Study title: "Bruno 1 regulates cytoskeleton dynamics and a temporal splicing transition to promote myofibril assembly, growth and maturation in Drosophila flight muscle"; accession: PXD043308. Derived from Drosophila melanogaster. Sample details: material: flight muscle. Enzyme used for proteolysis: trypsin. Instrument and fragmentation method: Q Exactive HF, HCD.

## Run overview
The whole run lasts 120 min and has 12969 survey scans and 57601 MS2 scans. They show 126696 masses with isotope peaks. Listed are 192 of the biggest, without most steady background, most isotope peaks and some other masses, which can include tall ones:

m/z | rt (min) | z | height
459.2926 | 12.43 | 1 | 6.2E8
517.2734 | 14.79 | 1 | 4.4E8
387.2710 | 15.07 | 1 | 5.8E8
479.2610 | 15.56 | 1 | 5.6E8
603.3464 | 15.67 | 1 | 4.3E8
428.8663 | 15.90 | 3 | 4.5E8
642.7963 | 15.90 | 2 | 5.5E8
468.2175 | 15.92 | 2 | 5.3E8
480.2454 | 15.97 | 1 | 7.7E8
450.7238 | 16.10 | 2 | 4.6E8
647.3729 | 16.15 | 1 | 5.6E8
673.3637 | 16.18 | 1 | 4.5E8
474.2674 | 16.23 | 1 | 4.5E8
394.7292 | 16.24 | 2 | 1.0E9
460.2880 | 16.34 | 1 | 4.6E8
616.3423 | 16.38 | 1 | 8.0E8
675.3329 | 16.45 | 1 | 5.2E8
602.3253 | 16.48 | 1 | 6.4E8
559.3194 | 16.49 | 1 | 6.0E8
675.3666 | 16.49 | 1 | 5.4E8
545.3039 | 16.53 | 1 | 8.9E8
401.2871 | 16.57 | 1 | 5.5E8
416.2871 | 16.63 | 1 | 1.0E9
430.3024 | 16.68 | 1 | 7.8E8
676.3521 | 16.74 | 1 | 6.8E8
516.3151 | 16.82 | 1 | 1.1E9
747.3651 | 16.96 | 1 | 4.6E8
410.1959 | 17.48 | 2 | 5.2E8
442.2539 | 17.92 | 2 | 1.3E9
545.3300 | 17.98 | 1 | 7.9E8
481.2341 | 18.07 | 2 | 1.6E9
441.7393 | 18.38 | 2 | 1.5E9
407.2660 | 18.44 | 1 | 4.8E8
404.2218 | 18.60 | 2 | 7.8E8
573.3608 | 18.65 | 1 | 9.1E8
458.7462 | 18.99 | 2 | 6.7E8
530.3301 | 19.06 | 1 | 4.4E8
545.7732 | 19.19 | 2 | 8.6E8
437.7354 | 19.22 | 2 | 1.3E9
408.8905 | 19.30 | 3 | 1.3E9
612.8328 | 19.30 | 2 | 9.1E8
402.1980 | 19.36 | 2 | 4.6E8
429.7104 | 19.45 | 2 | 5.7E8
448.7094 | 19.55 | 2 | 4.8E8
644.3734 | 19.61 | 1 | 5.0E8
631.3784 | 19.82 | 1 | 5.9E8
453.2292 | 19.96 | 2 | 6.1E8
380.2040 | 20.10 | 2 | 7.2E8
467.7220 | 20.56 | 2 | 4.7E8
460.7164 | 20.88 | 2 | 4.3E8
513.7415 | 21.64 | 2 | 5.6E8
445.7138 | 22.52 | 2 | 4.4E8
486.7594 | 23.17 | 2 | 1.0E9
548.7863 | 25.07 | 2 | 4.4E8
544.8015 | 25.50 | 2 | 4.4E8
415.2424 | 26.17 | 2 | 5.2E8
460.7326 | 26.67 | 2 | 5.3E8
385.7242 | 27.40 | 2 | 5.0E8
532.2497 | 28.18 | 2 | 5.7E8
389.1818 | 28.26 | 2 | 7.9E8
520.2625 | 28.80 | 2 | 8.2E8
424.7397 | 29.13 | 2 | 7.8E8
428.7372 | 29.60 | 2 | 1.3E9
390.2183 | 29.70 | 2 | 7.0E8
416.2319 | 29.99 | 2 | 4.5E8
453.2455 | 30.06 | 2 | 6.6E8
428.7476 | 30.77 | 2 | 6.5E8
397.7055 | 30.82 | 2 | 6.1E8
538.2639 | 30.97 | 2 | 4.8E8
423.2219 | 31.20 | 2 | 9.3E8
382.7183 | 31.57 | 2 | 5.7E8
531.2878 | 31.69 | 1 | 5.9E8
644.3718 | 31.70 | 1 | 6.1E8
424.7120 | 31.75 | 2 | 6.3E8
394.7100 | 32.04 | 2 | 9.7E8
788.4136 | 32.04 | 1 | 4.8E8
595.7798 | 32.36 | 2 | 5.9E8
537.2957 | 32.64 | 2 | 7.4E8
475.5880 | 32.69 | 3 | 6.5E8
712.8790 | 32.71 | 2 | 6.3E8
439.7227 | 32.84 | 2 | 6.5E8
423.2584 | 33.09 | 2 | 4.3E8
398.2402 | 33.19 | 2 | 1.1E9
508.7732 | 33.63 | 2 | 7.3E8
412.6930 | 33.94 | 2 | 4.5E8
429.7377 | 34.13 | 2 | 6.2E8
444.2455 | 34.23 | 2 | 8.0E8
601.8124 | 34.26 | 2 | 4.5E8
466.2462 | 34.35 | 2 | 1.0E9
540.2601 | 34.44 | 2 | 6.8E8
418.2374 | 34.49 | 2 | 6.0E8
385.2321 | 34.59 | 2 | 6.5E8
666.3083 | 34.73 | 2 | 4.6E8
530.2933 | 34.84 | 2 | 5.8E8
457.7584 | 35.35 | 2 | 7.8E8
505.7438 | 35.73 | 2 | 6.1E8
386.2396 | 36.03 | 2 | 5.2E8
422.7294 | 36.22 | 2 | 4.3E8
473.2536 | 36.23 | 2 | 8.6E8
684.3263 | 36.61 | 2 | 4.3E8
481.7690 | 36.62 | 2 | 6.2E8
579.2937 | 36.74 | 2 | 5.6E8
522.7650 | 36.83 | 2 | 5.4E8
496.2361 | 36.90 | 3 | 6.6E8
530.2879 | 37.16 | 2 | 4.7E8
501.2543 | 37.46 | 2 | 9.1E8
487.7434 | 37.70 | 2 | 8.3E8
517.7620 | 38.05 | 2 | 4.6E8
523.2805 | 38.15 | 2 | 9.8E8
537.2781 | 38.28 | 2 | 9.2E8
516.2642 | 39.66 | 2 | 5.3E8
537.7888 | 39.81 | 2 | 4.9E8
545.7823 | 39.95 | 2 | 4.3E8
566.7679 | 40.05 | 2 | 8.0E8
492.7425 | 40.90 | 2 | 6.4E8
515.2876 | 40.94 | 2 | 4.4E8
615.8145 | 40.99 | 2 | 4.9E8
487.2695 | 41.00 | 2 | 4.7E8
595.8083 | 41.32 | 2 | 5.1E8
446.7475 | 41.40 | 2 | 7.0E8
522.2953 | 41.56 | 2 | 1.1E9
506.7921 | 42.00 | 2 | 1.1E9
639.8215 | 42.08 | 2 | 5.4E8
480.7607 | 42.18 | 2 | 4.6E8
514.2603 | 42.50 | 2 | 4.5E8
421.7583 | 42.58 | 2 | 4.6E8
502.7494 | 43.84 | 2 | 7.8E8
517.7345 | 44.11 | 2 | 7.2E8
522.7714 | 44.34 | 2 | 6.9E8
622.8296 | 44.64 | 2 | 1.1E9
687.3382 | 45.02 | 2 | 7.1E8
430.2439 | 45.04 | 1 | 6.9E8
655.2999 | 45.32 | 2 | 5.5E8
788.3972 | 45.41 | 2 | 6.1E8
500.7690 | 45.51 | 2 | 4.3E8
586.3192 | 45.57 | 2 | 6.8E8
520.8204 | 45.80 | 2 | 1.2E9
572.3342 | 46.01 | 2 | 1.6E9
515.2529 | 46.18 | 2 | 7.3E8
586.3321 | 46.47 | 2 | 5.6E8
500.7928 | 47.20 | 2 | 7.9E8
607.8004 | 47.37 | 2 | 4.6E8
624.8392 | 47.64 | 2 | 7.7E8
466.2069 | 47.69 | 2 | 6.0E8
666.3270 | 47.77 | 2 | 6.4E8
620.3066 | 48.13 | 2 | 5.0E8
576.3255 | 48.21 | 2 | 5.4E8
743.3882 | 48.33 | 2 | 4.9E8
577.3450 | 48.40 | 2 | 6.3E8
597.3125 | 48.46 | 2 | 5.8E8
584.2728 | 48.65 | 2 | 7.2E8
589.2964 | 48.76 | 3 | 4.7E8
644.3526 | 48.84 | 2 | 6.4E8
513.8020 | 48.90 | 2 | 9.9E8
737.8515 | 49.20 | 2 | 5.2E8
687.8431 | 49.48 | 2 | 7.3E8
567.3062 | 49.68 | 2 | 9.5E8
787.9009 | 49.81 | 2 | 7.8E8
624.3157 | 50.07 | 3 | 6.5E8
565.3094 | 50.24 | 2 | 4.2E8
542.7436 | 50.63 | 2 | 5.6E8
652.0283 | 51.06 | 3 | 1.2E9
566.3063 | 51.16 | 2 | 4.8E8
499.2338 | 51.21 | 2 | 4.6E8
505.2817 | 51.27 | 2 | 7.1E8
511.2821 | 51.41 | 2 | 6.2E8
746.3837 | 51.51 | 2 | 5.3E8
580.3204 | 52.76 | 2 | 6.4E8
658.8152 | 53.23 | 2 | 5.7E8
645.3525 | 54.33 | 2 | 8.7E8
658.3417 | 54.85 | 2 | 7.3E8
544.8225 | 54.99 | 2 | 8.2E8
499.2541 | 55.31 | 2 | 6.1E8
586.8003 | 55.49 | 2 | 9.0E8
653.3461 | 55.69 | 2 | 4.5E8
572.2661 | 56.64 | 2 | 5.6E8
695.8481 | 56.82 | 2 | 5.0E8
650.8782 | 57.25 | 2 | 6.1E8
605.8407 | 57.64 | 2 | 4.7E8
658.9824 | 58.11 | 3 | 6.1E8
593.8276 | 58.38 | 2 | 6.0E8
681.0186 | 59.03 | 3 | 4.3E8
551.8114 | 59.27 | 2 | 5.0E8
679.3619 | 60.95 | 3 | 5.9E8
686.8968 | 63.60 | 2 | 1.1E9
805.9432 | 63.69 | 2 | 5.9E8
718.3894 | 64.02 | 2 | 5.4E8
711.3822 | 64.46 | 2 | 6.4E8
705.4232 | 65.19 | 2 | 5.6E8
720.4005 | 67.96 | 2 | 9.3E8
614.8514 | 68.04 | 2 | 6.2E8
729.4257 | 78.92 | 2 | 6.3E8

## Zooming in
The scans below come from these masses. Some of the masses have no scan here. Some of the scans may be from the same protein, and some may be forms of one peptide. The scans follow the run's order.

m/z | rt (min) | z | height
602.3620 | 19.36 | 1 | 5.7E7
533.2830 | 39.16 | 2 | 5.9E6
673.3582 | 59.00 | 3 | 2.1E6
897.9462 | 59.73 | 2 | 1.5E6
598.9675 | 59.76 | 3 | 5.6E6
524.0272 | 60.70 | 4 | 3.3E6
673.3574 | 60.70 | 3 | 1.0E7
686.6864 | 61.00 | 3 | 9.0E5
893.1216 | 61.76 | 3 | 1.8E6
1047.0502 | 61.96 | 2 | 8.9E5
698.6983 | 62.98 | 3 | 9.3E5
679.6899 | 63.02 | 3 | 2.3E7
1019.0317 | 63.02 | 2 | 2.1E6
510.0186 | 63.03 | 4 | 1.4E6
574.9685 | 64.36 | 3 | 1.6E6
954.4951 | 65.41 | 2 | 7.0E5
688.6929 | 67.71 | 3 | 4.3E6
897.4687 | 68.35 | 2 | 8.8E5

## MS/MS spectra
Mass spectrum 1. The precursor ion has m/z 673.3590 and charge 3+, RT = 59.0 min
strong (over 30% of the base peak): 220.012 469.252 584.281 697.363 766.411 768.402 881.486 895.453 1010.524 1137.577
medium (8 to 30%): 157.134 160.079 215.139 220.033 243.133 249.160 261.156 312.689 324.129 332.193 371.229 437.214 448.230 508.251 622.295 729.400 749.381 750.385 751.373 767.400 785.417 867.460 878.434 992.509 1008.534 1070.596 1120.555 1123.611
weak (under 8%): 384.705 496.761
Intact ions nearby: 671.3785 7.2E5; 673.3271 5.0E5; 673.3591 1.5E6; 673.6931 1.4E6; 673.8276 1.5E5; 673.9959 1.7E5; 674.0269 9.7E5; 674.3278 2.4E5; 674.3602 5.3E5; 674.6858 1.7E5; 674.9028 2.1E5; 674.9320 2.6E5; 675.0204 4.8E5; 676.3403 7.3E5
Match: KLEAD[-18.0106]INELEIALDHANK, 80%
Protein: Myosin heavy chain, muscle (Mhc, P05661), if the peptide is right
Fragment assignments:
y2: 261.156
y3: 332.193
y4: 469.252
y5: 584.281
y6: 697.363
y7: 768.402
y7 2+: 384.705
y8: 881.486
y9: 1010.524
y10: 1123.611
b3: 371.229
b7: 766.411
b8: 895.453
b8 2+: 448.230
b9: 1008.534
b10: 1137.577
y7-H2O: 750.385
y7-NH3: 751.373
y9-H2O: 992.509
y9-H2O 2+: 496.761
b7-NH3: 749.381
b8-NH3: 878.434
b10-NH3: 1120.555
a8: 867.460
internal LE-CO: 215.139
internal LE: 243.133
internal DHA: 324.129
internal ALDH: 437.214

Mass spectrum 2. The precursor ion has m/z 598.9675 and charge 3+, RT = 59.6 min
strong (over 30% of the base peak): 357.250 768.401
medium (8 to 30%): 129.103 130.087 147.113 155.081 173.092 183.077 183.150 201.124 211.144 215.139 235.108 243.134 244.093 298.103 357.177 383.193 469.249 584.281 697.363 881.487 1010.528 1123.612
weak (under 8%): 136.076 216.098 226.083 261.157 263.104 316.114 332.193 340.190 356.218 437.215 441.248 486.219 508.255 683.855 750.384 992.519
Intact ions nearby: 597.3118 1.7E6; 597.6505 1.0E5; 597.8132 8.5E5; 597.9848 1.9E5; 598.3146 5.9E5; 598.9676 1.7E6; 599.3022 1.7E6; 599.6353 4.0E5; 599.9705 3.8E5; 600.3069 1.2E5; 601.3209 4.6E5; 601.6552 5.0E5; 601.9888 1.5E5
Match: EADINELEIALDHANK, 99%
Protein: Myosin heavy chain, muscle (Mhc, P05661)
Fragment assignments:
y1: 147.113
y2: 261.157
y3: 332.193
y4: 469.249
y5: 584.281
y6: 697.363
y7: 768.401
y8: 881.487
y8 2+: 441.248
y9: 1010.528
y10: 1123.612
y12 2+: 683.855
b3: 316.114
y1-H2O: 129.103
y1-NH3: 130.087
y7-H2O: 750.384
y9-H2O: 992.519
b2-H2O: 183.077
b3-H2O: 298.103
a2: 173.092
internal EL-CO: 215.139
internal NE-CO: 216.098
internal NE-H2O: 226.083
internal EL: 243.134
internal NE: 244.093
internal LEI: 356.218
internal INE: 357.177
internal ALDH: 437.215
internal NELE: 486.219

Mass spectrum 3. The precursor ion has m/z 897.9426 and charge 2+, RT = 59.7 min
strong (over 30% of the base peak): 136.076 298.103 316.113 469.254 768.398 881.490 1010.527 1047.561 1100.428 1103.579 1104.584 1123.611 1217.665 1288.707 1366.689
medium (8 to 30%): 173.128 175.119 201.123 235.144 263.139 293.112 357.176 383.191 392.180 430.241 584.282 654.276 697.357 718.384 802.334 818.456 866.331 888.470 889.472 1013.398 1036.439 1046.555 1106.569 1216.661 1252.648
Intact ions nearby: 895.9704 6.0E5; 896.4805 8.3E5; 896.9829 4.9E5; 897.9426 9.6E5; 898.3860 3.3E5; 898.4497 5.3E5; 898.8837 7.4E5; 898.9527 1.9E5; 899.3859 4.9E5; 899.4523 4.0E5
Same neutral mass as scan 2, in a different charge state and at about the same time. The peaks in common include that scan's b3, y4, y5, y6, y7, y8, y9 and y10.
Match: EADINELEIALDHANK, 99%
Protein: Myosin heavy chain, muscle (Mhc, P05661)
Fragment assignments:
y4: 469.254
y5: 584.282
y6: 697.357
y7: 768.398
y8: 881.490
y9: 1010.527
y10: 1123.611
y11: 1252.648
y12: 1366.689
b3: 316.113
y10-NH3: 1106.569
b3-H2O: 298.103
b6-H2O: 654.276
internal INE: 357.176

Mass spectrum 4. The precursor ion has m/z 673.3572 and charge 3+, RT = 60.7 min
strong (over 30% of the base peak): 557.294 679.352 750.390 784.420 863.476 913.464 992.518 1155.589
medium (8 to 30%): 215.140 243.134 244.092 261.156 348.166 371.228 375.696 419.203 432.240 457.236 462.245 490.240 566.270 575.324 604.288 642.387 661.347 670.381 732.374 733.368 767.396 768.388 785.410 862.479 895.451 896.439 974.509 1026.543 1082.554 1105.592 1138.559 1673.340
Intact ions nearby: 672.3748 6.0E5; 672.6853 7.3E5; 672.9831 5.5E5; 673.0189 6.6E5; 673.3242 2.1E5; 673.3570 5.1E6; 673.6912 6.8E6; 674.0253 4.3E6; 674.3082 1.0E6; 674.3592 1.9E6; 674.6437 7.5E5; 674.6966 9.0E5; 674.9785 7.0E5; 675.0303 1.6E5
Match: KLEADINELEIALD[-18.0106]HANK, 85%
Protein: Myosin heavy chain, muscle (Mhc, P05661)
Fragment assignments:
y2: 261.156
y5: 566.270
y6: 679.352
y7: 750.390
y7 2+: 375.696
y8: 863.476
y8 2+: 432.240
y9: 992.518
y10: 1105.592
b3: 371.228
b5: 557.294
b6: 670.381
b7: 784.420
b8: 913.464
b8 2+: 457.236
b9: 1026.543
b10: 1155.589
y6-H2O: 661.347
y7-H2O: 732.374
y7-NH3: 733.368
y9-H2O: 974.509
b7-NH3: 767.396
b8-H2O: 895.451
b8-NH3: 896.439
b10-NH3: 1138.559
a6: 642.387
internal LE-CO: 215.140
internal LE: 243.134
internal NE: 244.092
internal LD[-18.0106]H: 348.166
internal ALD[-18.0106]H: 419.203

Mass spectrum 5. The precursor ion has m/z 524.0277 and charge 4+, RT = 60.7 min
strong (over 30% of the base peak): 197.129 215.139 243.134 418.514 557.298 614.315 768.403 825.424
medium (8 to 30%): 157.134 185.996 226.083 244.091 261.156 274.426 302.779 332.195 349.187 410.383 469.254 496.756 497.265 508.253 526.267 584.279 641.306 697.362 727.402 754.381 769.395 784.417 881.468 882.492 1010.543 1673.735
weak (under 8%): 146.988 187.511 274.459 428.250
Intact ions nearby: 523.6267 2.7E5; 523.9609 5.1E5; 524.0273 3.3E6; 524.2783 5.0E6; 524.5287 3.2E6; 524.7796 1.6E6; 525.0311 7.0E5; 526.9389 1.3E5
Match: K[+57.0215]LEADINELEIALDHANK, 50%; else [+57.0215]-KLEADINELEIALDHANK, 20%; else KLE[+57.0215]ADINELEIALDHANK, 5%
Same sequence; the site is what is uncertain.
Protein: Myosin heavy chain, muscle (Mhc, P05661), if the peptide is right
Fragment assignments under the best match:
y2: 261.156
y3: 332.195
y4: 469.254
y5: 584.279
y6: 697.362
y6 2+: 349.187
y7: 768.403
y9: 1010.543
b3: 428.250
b5: 614.315
b6: 727.402
y9-H2O 2+: 496.756

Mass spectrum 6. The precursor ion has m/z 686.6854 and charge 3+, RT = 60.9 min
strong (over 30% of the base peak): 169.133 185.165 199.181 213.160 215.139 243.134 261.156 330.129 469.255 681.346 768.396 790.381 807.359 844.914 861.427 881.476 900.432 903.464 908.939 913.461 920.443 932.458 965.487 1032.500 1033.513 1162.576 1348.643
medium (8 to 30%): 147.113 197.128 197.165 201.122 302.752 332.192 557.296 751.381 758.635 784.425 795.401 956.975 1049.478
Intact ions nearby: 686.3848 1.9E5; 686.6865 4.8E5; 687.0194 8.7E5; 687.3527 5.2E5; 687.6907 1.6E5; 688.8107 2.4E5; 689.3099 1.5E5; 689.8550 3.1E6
Relative to scan 4, the neutral mass is about 39.98 Da heavier. Shared peaks include that scan's b5, b7, b8 and y2. Shifted by that mass: scan 4's y9 to 1032.500.
Match: KLEADINELEIALDHANK with a sodium ion in place of a proton (+21.982 Da) (unlocalised), 90%
Protein: Myosin heavy chain, muscle (Mhc, P05661)
Fragment assignments:
y1: 147.113
y2: 261.156
y3: 332.192
y4: 469.255
y7: 768.396
y8: 881.476
y9: 1032.500
y13 2+: 751.381
y16 2+: 908.939
y17 2+: 965.487
b5: 557.296
b7: 784.425
b8: 913.461
b12 2+: 681.346
b14 2+: 795.401
y16-NH3 2+: 900.432
y17-NH3 2+: 956.975
internal LE-CO: 215.139
internal LE: 243.134

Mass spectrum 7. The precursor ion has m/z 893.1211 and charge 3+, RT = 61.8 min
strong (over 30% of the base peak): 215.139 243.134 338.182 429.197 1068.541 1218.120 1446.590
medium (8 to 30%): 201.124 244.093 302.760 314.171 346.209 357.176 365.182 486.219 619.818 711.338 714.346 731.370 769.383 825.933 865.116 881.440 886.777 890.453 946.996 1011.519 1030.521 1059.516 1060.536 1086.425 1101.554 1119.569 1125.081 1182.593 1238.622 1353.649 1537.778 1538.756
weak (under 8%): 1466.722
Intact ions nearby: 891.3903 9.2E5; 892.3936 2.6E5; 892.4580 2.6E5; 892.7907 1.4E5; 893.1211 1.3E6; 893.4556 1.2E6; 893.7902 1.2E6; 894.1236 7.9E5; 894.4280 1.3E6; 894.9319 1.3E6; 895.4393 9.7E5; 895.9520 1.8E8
Match: LEADINELEIALDHANK[+57.0215]ANAEAQK, 75%
Protein: Myosin heavy chain, muscle (Mhc, P05661), if the peptide is right
Fragment assignments:
y3: 346.209
y7: 731.370
y9: 1030.521
y10: 1101.554
y11: 1238.622
y11 2+: 619.818
y12: 1353.649
y13: 1466.722
y14: 1537.778
y14 2+: 769.383
y15 2+: 825.933
y16 2+: 890.453
y17 2+: 946.996
y18 2+: 1011.519
y19 2+: 1068.541
y20 2+: 1125.081
y21 2+: 1182.593
y22 2+: 1218.120
b2: 243.134
b3: 314.171
b4: 429.197
b16 2+: 881.440
y7-NH3: 714.346
a2: 215.139
internal NE: 244.093
internal INE: 357.176
internal NELE: 486.219

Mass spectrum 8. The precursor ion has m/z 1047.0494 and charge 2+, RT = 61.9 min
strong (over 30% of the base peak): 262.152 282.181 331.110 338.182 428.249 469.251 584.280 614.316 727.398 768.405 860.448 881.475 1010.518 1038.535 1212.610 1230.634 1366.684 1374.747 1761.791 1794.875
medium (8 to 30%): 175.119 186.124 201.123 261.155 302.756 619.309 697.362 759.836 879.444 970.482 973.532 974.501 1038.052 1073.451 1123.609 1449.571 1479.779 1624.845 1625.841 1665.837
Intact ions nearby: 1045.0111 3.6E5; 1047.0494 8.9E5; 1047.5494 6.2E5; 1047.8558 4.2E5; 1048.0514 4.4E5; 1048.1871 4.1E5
Against scan 6, this peptide measures about 35.05 Da heavier. Recurring here: scan 6's y2, y4, y7 and y8.
Match: K[+57.0215]LEADINELEIALDHANK, 70%; else [+57.0215]-KLEADINELEIALDHANK, 20%
Same sequence; the site is what is uncertain.
Protein: Myosin heavy chain, muscle (Mhc, P05661)
Fragment assignments under the best match:
y2: 261.155
y4: 469.251
y5: 584.280
y6: 697.362
y7: 768.405
y8: 881.475
y9: 1010.518
y10: 1123.609
y12: 1366.684
y13: 1479.779
y15: 1665.837
y16: 1794.875
b3: 428.249
b5: 614.316
b6: 727.398
b8: 970.482
b10: 1212.610
b14: 1624.845
b2-NH3: 282.181
prec-H2O 2+: 1038.052
prec-NH3 2+: 1038.535
b14 13C: 1625.841

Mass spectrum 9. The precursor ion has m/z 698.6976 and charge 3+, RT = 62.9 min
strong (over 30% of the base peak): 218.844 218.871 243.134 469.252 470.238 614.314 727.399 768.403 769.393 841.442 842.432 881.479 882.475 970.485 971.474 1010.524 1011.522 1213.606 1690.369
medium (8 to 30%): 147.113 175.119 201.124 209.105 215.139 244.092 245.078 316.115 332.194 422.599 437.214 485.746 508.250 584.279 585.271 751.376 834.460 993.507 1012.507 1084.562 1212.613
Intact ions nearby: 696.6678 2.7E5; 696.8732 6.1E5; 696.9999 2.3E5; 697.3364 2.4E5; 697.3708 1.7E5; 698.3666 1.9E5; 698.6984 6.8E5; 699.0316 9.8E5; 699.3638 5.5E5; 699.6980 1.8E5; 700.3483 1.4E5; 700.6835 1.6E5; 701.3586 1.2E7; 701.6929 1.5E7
Compared with scan 6, the neutral mass is about 36.04 Da heavier. Shared peaks include scan 6's y1, y3, y4, y7 and y8.
Match: K[+58.0055]LEADINELEIALDHANK, 65%
Protein: Myosin heavy chain, muscle (Mhc, P05661), if the peptide is right
Fragment assignments:
y1: 147.113
y3: 332.194
y4: 469.252
y5: 584.279
y7: 768.403
y8: 881.479
y9: 1010.524
b7: 842.432
b8: 971.474
b9: 1084.562
b10: 1213.606
y7-NH3: 751.376
y9-NH3: 993.507
internal EAD: 316.115
internal ALDH: 437.214

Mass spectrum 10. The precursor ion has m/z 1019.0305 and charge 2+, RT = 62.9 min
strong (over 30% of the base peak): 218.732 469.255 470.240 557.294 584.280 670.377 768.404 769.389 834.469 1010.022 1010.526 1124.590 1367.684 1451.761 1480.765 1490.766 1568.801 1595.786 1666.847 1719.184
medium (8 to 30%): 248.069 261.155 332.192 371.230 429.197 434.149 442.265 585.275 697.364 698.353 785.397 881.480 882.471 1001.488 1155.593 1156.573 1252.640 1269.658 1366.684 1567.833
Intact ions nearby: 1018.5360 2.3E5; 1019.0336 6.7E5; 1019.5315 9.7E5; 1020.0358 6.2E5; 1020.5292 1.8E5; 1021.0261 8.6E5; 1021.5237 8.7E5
Relative to scan 4, this peptide measures about 19.00 Da heavier. Recurring here: that scan's b3, b5, b6 and y2.
Match: KLEADIN[+0.9840]ELEIALDHANK, 98%
Protein: Myosin heavy chain, muscle (Mhc, P05661)
Fragment assignments:
y2: 261.155
y3: 332.192
y4: 469.255
y5: 584.280
y6: 697.364
y7: 768.404
y8: 881.480
y9: 1010.526
y11: 1252.640
y12: 1367.684
y13: 1480.765
y14: 1595.786
y15: 1666.847
b3: 371.230
b4: 442.265
b5: 557.294
b6: 670.377
b7: 785.397
b10: 1156.573
b11: 1269.658
b14: 1568.801
prec-H2O 2+: 1010.022
internal LEAD: 429.197

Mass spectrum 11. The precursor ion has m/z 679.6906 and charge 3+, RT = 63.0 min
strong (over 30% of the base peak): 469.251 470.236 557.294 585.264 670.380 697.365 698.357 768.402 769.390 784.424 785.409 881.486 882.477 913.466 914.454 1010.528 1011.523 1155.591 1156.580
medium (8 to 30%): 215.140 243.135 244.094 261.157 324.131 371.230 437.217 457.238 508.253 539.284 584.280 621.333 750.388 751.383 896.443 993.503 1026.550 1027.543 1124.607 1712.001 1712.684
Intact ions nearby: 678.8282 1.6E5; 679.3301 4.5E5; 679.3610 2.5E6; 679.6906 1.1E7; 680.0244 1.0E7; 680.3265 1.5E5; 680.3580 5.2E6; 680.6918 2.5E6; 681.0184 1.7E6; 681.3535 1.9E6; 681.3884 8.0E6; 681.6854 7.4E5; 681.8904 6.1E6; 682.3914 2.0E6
Match: KLEADINELEIALDHANK with an M+1 precursor, 30%; else KLEADINELEIALDHAN[+0.9840]K, 5%
Protein: Myosin heavy chain, muscle (Mhc, P05661), if the peptide is right
Fragment assignments under the best match:
y2: 261.157
y4: 469.251
y5: 584.280
y6: 697.365
y7: 768.402
y8: 881.486
y9: 1010.528
b3: 371.230
b5: 557.294
b6: 670.380
b7: 784.424
b8: 913.466
b8 2+: 457.238
b9: 1026.550
b10: 1155.591
y7-H2O: 750.388
y9-NH3: 993.503
b5-H2O: 539.284
b8-NH3: 896.443
internal LE-CO: 215.140
internal LE: 243.135
internal NE: 244.094
internal DHA: 324.131
internal ALDH: 437.217
y9 13C: 1011.523

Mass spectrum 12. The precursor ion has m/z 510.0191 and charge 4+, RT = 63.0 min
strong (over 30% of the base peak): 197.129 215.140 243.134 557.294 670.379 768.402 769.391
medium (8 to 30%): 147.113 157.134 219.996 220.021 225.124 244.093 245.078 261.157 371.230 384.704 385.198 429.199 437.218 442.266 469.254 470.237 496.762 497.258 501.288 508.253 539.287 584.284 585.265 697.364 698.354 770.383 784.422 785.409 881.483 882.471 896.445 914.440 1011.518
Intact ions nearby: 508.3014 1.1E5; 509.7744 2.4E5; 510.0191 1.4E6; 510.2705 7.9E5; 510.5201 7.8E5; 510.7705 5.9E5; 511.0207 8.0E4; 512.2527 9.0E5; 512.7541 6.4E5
The same neutral mass as scan 10, in a different charge state and at about the same time. The peaks in common include that scan's b6, b7, y2, y4, y5, y6, y7 and y8.
Match: KLEADIN[+0.9840]ELEIALDHANK, 60%; else KLEADINELEIALDHAN[+0.9840]K, 10%
Same sequence; the site is what is uncertain.
Protein: Myosin heavy chain, muscle (Mhc, P05661), if the peptide is right
Fragment assignments under the best match:
y1: 147.113
y2: 261.157
y4: 469.254
y5: 584.284
y6: 697.364
y7: 768.402
y7 2+: 384.704
y8: 881.483
b3: 371.230
b4: 442.266
b5: 557.294
b6: 670.379
b7: 785.409
b8: 914.440
y9-H2O 2+: 496.762
y9-NH3 2+: 497.258
b5-H2O: 539.287
b8-H2O: 896.445
internal LE-CO: 215.140
internal LE-H2O: 225.124
internal LE: 243.134
internal N[+0.9840]E: 245.078
internal LEAD: 429.199
internal ALDH: 437.218

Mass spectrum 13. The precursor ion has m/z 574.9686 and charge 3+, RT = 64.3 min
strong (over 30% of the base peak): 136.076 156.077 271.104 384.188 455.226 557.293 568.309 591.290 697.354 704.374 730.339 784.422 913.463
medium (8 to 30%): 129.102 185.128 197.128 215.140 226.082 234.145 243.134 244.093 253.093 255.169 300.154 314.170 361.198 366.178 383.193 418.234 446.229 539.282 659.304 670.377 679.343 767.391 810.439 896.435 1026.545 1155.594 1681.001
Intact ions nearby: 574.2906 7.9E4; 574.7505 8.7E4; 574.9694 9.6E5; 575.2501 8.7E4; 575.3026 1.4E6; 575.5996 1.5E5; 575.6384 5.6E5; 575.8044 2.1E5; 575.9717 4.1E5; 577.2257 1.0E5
Relative to scan 4, the neutral mass is about 295.17 Da lighter. The peaks in common include that scan's b5, b6, b7, b8, b9 and b10. Moved by the same mass: that scan's y5 to 271.104 (y2 here), y6 to 384.188 (y3 here), y7 to 455.226 (y4 here), y8 to 568.309 (y5 here), y9 to 697.354 (y6 here).
Match: KLEADINELEIALDH, 99%
Protein: Myosin heavy chain, muscle (Mhc, P05661)
Fragment assignments:
y1: 156.077
y2: 271.104
y3: 384.188
y4: 455.226
y5: 568.309
y6: 697.354
y7: 810.439
b5: 557.293
b6: 670.377
b7: 784.422
b8: 913.463
b9: 1026.545
b10: 1155.594
y2-H2O: 253.093
y3-H2O: 366.178
y6-H2O: 679.343
b5-H2O: 539.282
b7-NH3: 767.391
b8-NH3: 896.435
internal IA: 185.128
internal LE-CO: 215.140
internal NE-H2O: 226.082
internal LE: 243.134
internal NE: 244.093
internal ADI: 300.154
internal LEA: 314.170

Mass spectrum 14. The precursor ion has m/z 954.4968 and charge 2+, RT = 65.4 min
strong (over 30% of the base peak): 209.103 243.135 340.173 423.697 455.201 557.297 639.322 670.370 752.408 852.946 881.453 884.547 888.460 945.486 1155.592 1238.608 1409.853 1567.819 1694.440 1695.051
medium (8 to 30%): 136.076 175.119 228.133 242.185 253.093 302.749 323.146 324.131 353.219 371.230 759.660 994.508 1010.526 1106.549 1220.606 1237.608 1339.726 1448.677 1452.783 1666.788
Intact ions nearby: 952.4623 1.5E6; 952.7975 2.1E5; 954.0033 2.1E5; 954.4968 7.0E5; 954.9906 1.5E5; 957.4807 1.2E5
Compared with scan 13, this peptide measures about 185.10 Da heavier. Recurring here: that scan's b5, b6 and b10.
Match: KLEADINELEIALDHAN, 90%
Protein: Myosin heavy chain, muscle (Mhc, P05661)
Fragment assignments:
y11: 1238.608
y15: 1666.788
b2: 242.185
b3: 371.230
b5: 557.297
b6: 670.370
b10: 1155.592
b12: 1339.726
b13: 1452.783
b14: 1567.819
b15 2+: 852.946
b16 2+: 888.460
y3-H2O: 323.146
y3-NH3: 324.131
y10-H2O: 1106.549
y11-H2O: 1220.606
y13-H2O: 1448.677
y16-H2O 2+: 881.453
b3-H2O: 353.219
prec-H2O 2+: 945.486
internal HA: 209.103
internal IN: 228.133
internal LE: 243.135
internal DH: 253.093

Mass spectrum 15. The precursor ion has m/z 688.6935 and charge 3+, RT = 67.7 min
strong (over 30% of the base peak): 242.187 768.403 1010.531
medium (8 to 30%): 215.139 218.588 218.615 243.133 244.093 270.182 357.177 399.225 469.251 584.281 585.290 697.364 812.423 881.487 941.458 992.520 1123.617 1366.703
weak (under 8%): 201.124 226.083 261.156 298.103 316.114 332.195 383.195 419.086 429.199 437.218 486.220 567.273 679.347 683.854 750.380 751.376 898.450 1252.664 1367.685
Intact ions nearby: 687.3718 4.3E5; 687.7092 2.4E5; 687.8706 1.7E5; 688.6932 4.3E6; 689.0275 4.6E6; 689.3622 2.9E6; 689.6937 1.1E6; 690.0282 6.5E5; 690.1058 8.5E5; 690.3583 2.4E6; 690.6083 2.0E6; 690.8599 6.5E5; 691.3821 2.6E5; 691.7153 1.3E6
Relative to scan 6, the neutral mass is about 6.02 Da heavier. Recurring here: that scan's y2, y3, y4, y7 and y8.
Match: [+27.9949]-KLEADINELEIALDHANK, 55%; else K[+27.9949]LEADINELEIALDHANK, 30%
Same sequence; the site is what is uncertain.
Protein: Myosin heavy chain, muscle (Mhc, P05661)
Fragment assignments under the best match:
y2: 261.156
y3: 332.195
y4: 469.251
y5: 584.281
y6: 697.364
y7: 768.403
y8: 881.487
y9: 1010.531
y10: 1123.617
y11: 1252.664
y12: 1366.703
y12 2+: 683.854
b2: 270.182
b3: 399.225
b5: 585.290
b7: 812.423
b8: 941.458
y6-H2O: 679.347
y7-NH3: 751.376
y9-H2O: 992.520
b5-H2O: 567.273
a2: 242.187
internal LE-CO: 215.139
internal NE-H2O: 226.083
internal LE: 243.133
internal NE: 244.093
internal EAD-H2O: 298.103
internal EAD: 316.114
internal INE: 357.177
internal LEAD: 429.199
internal ALDH: 437.218
internal NELE: 486.220

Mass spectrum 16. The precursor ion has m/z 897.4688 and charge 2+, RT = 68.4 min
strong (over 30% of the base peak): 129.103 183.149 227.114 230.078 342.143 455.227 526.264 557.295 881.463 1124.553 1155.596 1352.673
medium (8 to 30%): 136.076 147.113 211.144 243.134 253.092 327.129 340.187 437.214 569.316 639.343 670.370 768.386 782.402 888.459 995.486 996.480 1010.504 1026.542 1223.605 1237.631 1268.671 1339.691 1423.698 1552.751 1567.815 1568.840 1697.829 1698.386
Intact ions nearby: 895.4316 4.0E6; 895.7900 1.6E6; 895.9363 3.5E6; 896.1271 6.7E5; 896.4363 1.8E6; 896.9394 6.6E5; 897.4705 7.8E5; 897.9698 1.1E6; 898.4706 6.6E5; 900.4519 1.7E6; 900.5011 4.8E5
Relative to scan 13, the neutral mass is about 71.04 Da heavier. The peaks in common include that scan's b5, b6, b9 and b10. Moved by the same mass: that scan's y1 to 227.114 (y2 here), y2 to 342.143 (y3 here), y3 to 455.227 (y4 here), y4 to 526.264 (y5 here), y5 to 639.343 (y6 here).
Match: KLEADINELEIALDHA, 99%
Protein: Myosin heavy chain, muscle (Mhc, P05661)
Fragment assignments:
y2: 227.114
y3: 342.143
y4: 455.227
y5: 526.264
y6: 639.343
y7: 768.386
y8: 881.463
y9: 1010.504
y10: 1124.553
y11: 1237.631
y12: 1352.673
y13: 1423.698
y14: 1552.751
b5: 557.295
b6: 670.370
b9: 1026.542
b10: 1155.596
b11: 1268.671
b12: 1339.691
b14: 1567.815
y4-H2O: 437.214
prec-H2O 2+: 888.459
internal LE: 243.134
internal DH: 253.092

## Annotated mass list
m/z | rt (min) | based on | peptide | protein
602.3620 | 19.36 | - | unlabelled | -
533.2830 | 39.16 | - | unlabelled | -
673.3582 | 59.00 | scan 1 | KLEAD[-18.0106]INELEIALDHANK (uncertain) | Mhc, if the peptide is right
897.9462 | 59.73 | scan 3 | EADINELEIALDHANK | Mhc
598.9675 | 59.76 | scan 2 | EADINELEIALDHANK | Mhc
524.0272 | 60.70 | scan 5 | K[+57.0215]LEADINELEIALDHANK (only a guess) | Mhc, if the peptide is right
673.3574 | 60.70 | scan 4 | KLEADINELEIALD[-18.0106]HANK | Mhc
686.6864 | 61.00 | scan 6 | KLEADINELEIALDHANK, carrying a sodium ion in place of a proton (+21.982 Da) at an undetermined site | Mhc
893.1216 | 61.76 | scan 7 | LEADINELEIALDHANK[+57.0215]ANAEAQK (uncertain) | Mhc, if the peptide is right
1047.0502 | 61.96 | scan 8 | K[+57.0215]LEADINELEIALDHANK (site uncertain) | Mhc
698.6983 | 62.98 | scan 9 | K[+58.0055]LEADINELEIALDHANK (uncertain) | Mhc, if the peptide is right
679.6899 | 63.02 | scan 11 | KLEADINELEIALDHANK with an M+1 precursor (only a guess) | Mhc, if the peptide is right
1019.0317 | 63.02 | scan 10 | KLEADIN[+0.9840]ELEIALDHANK | Mhc
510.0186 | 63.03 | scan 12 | KLEADIN[+0.9840]ELEIALDHANK (uncertain) | Mhc, if the peptide is right
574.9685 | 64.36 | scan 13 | KLEADINELEIALDH | Mhc
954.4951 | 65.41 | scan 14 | KLEADINELEIALDHAN | Mhc
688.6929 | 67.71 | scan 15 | [+27.9949]-KLEADINELEIALDHANK (site uncertain) | Mhc
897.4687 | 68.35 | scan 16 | KLEADINELEIALDHA | Mhc

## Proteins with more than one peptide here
- Scans 2, 3, 4, 6, 8, 10, 13, 14, 15 and 16: 5 peptides of Myosin heavy chain, muscle (Mhc, P05661). These scans cover residues 1616-1633 of its 1962 residues. Scans 1, 5, 7, 9, 11 and 12 may belong here too.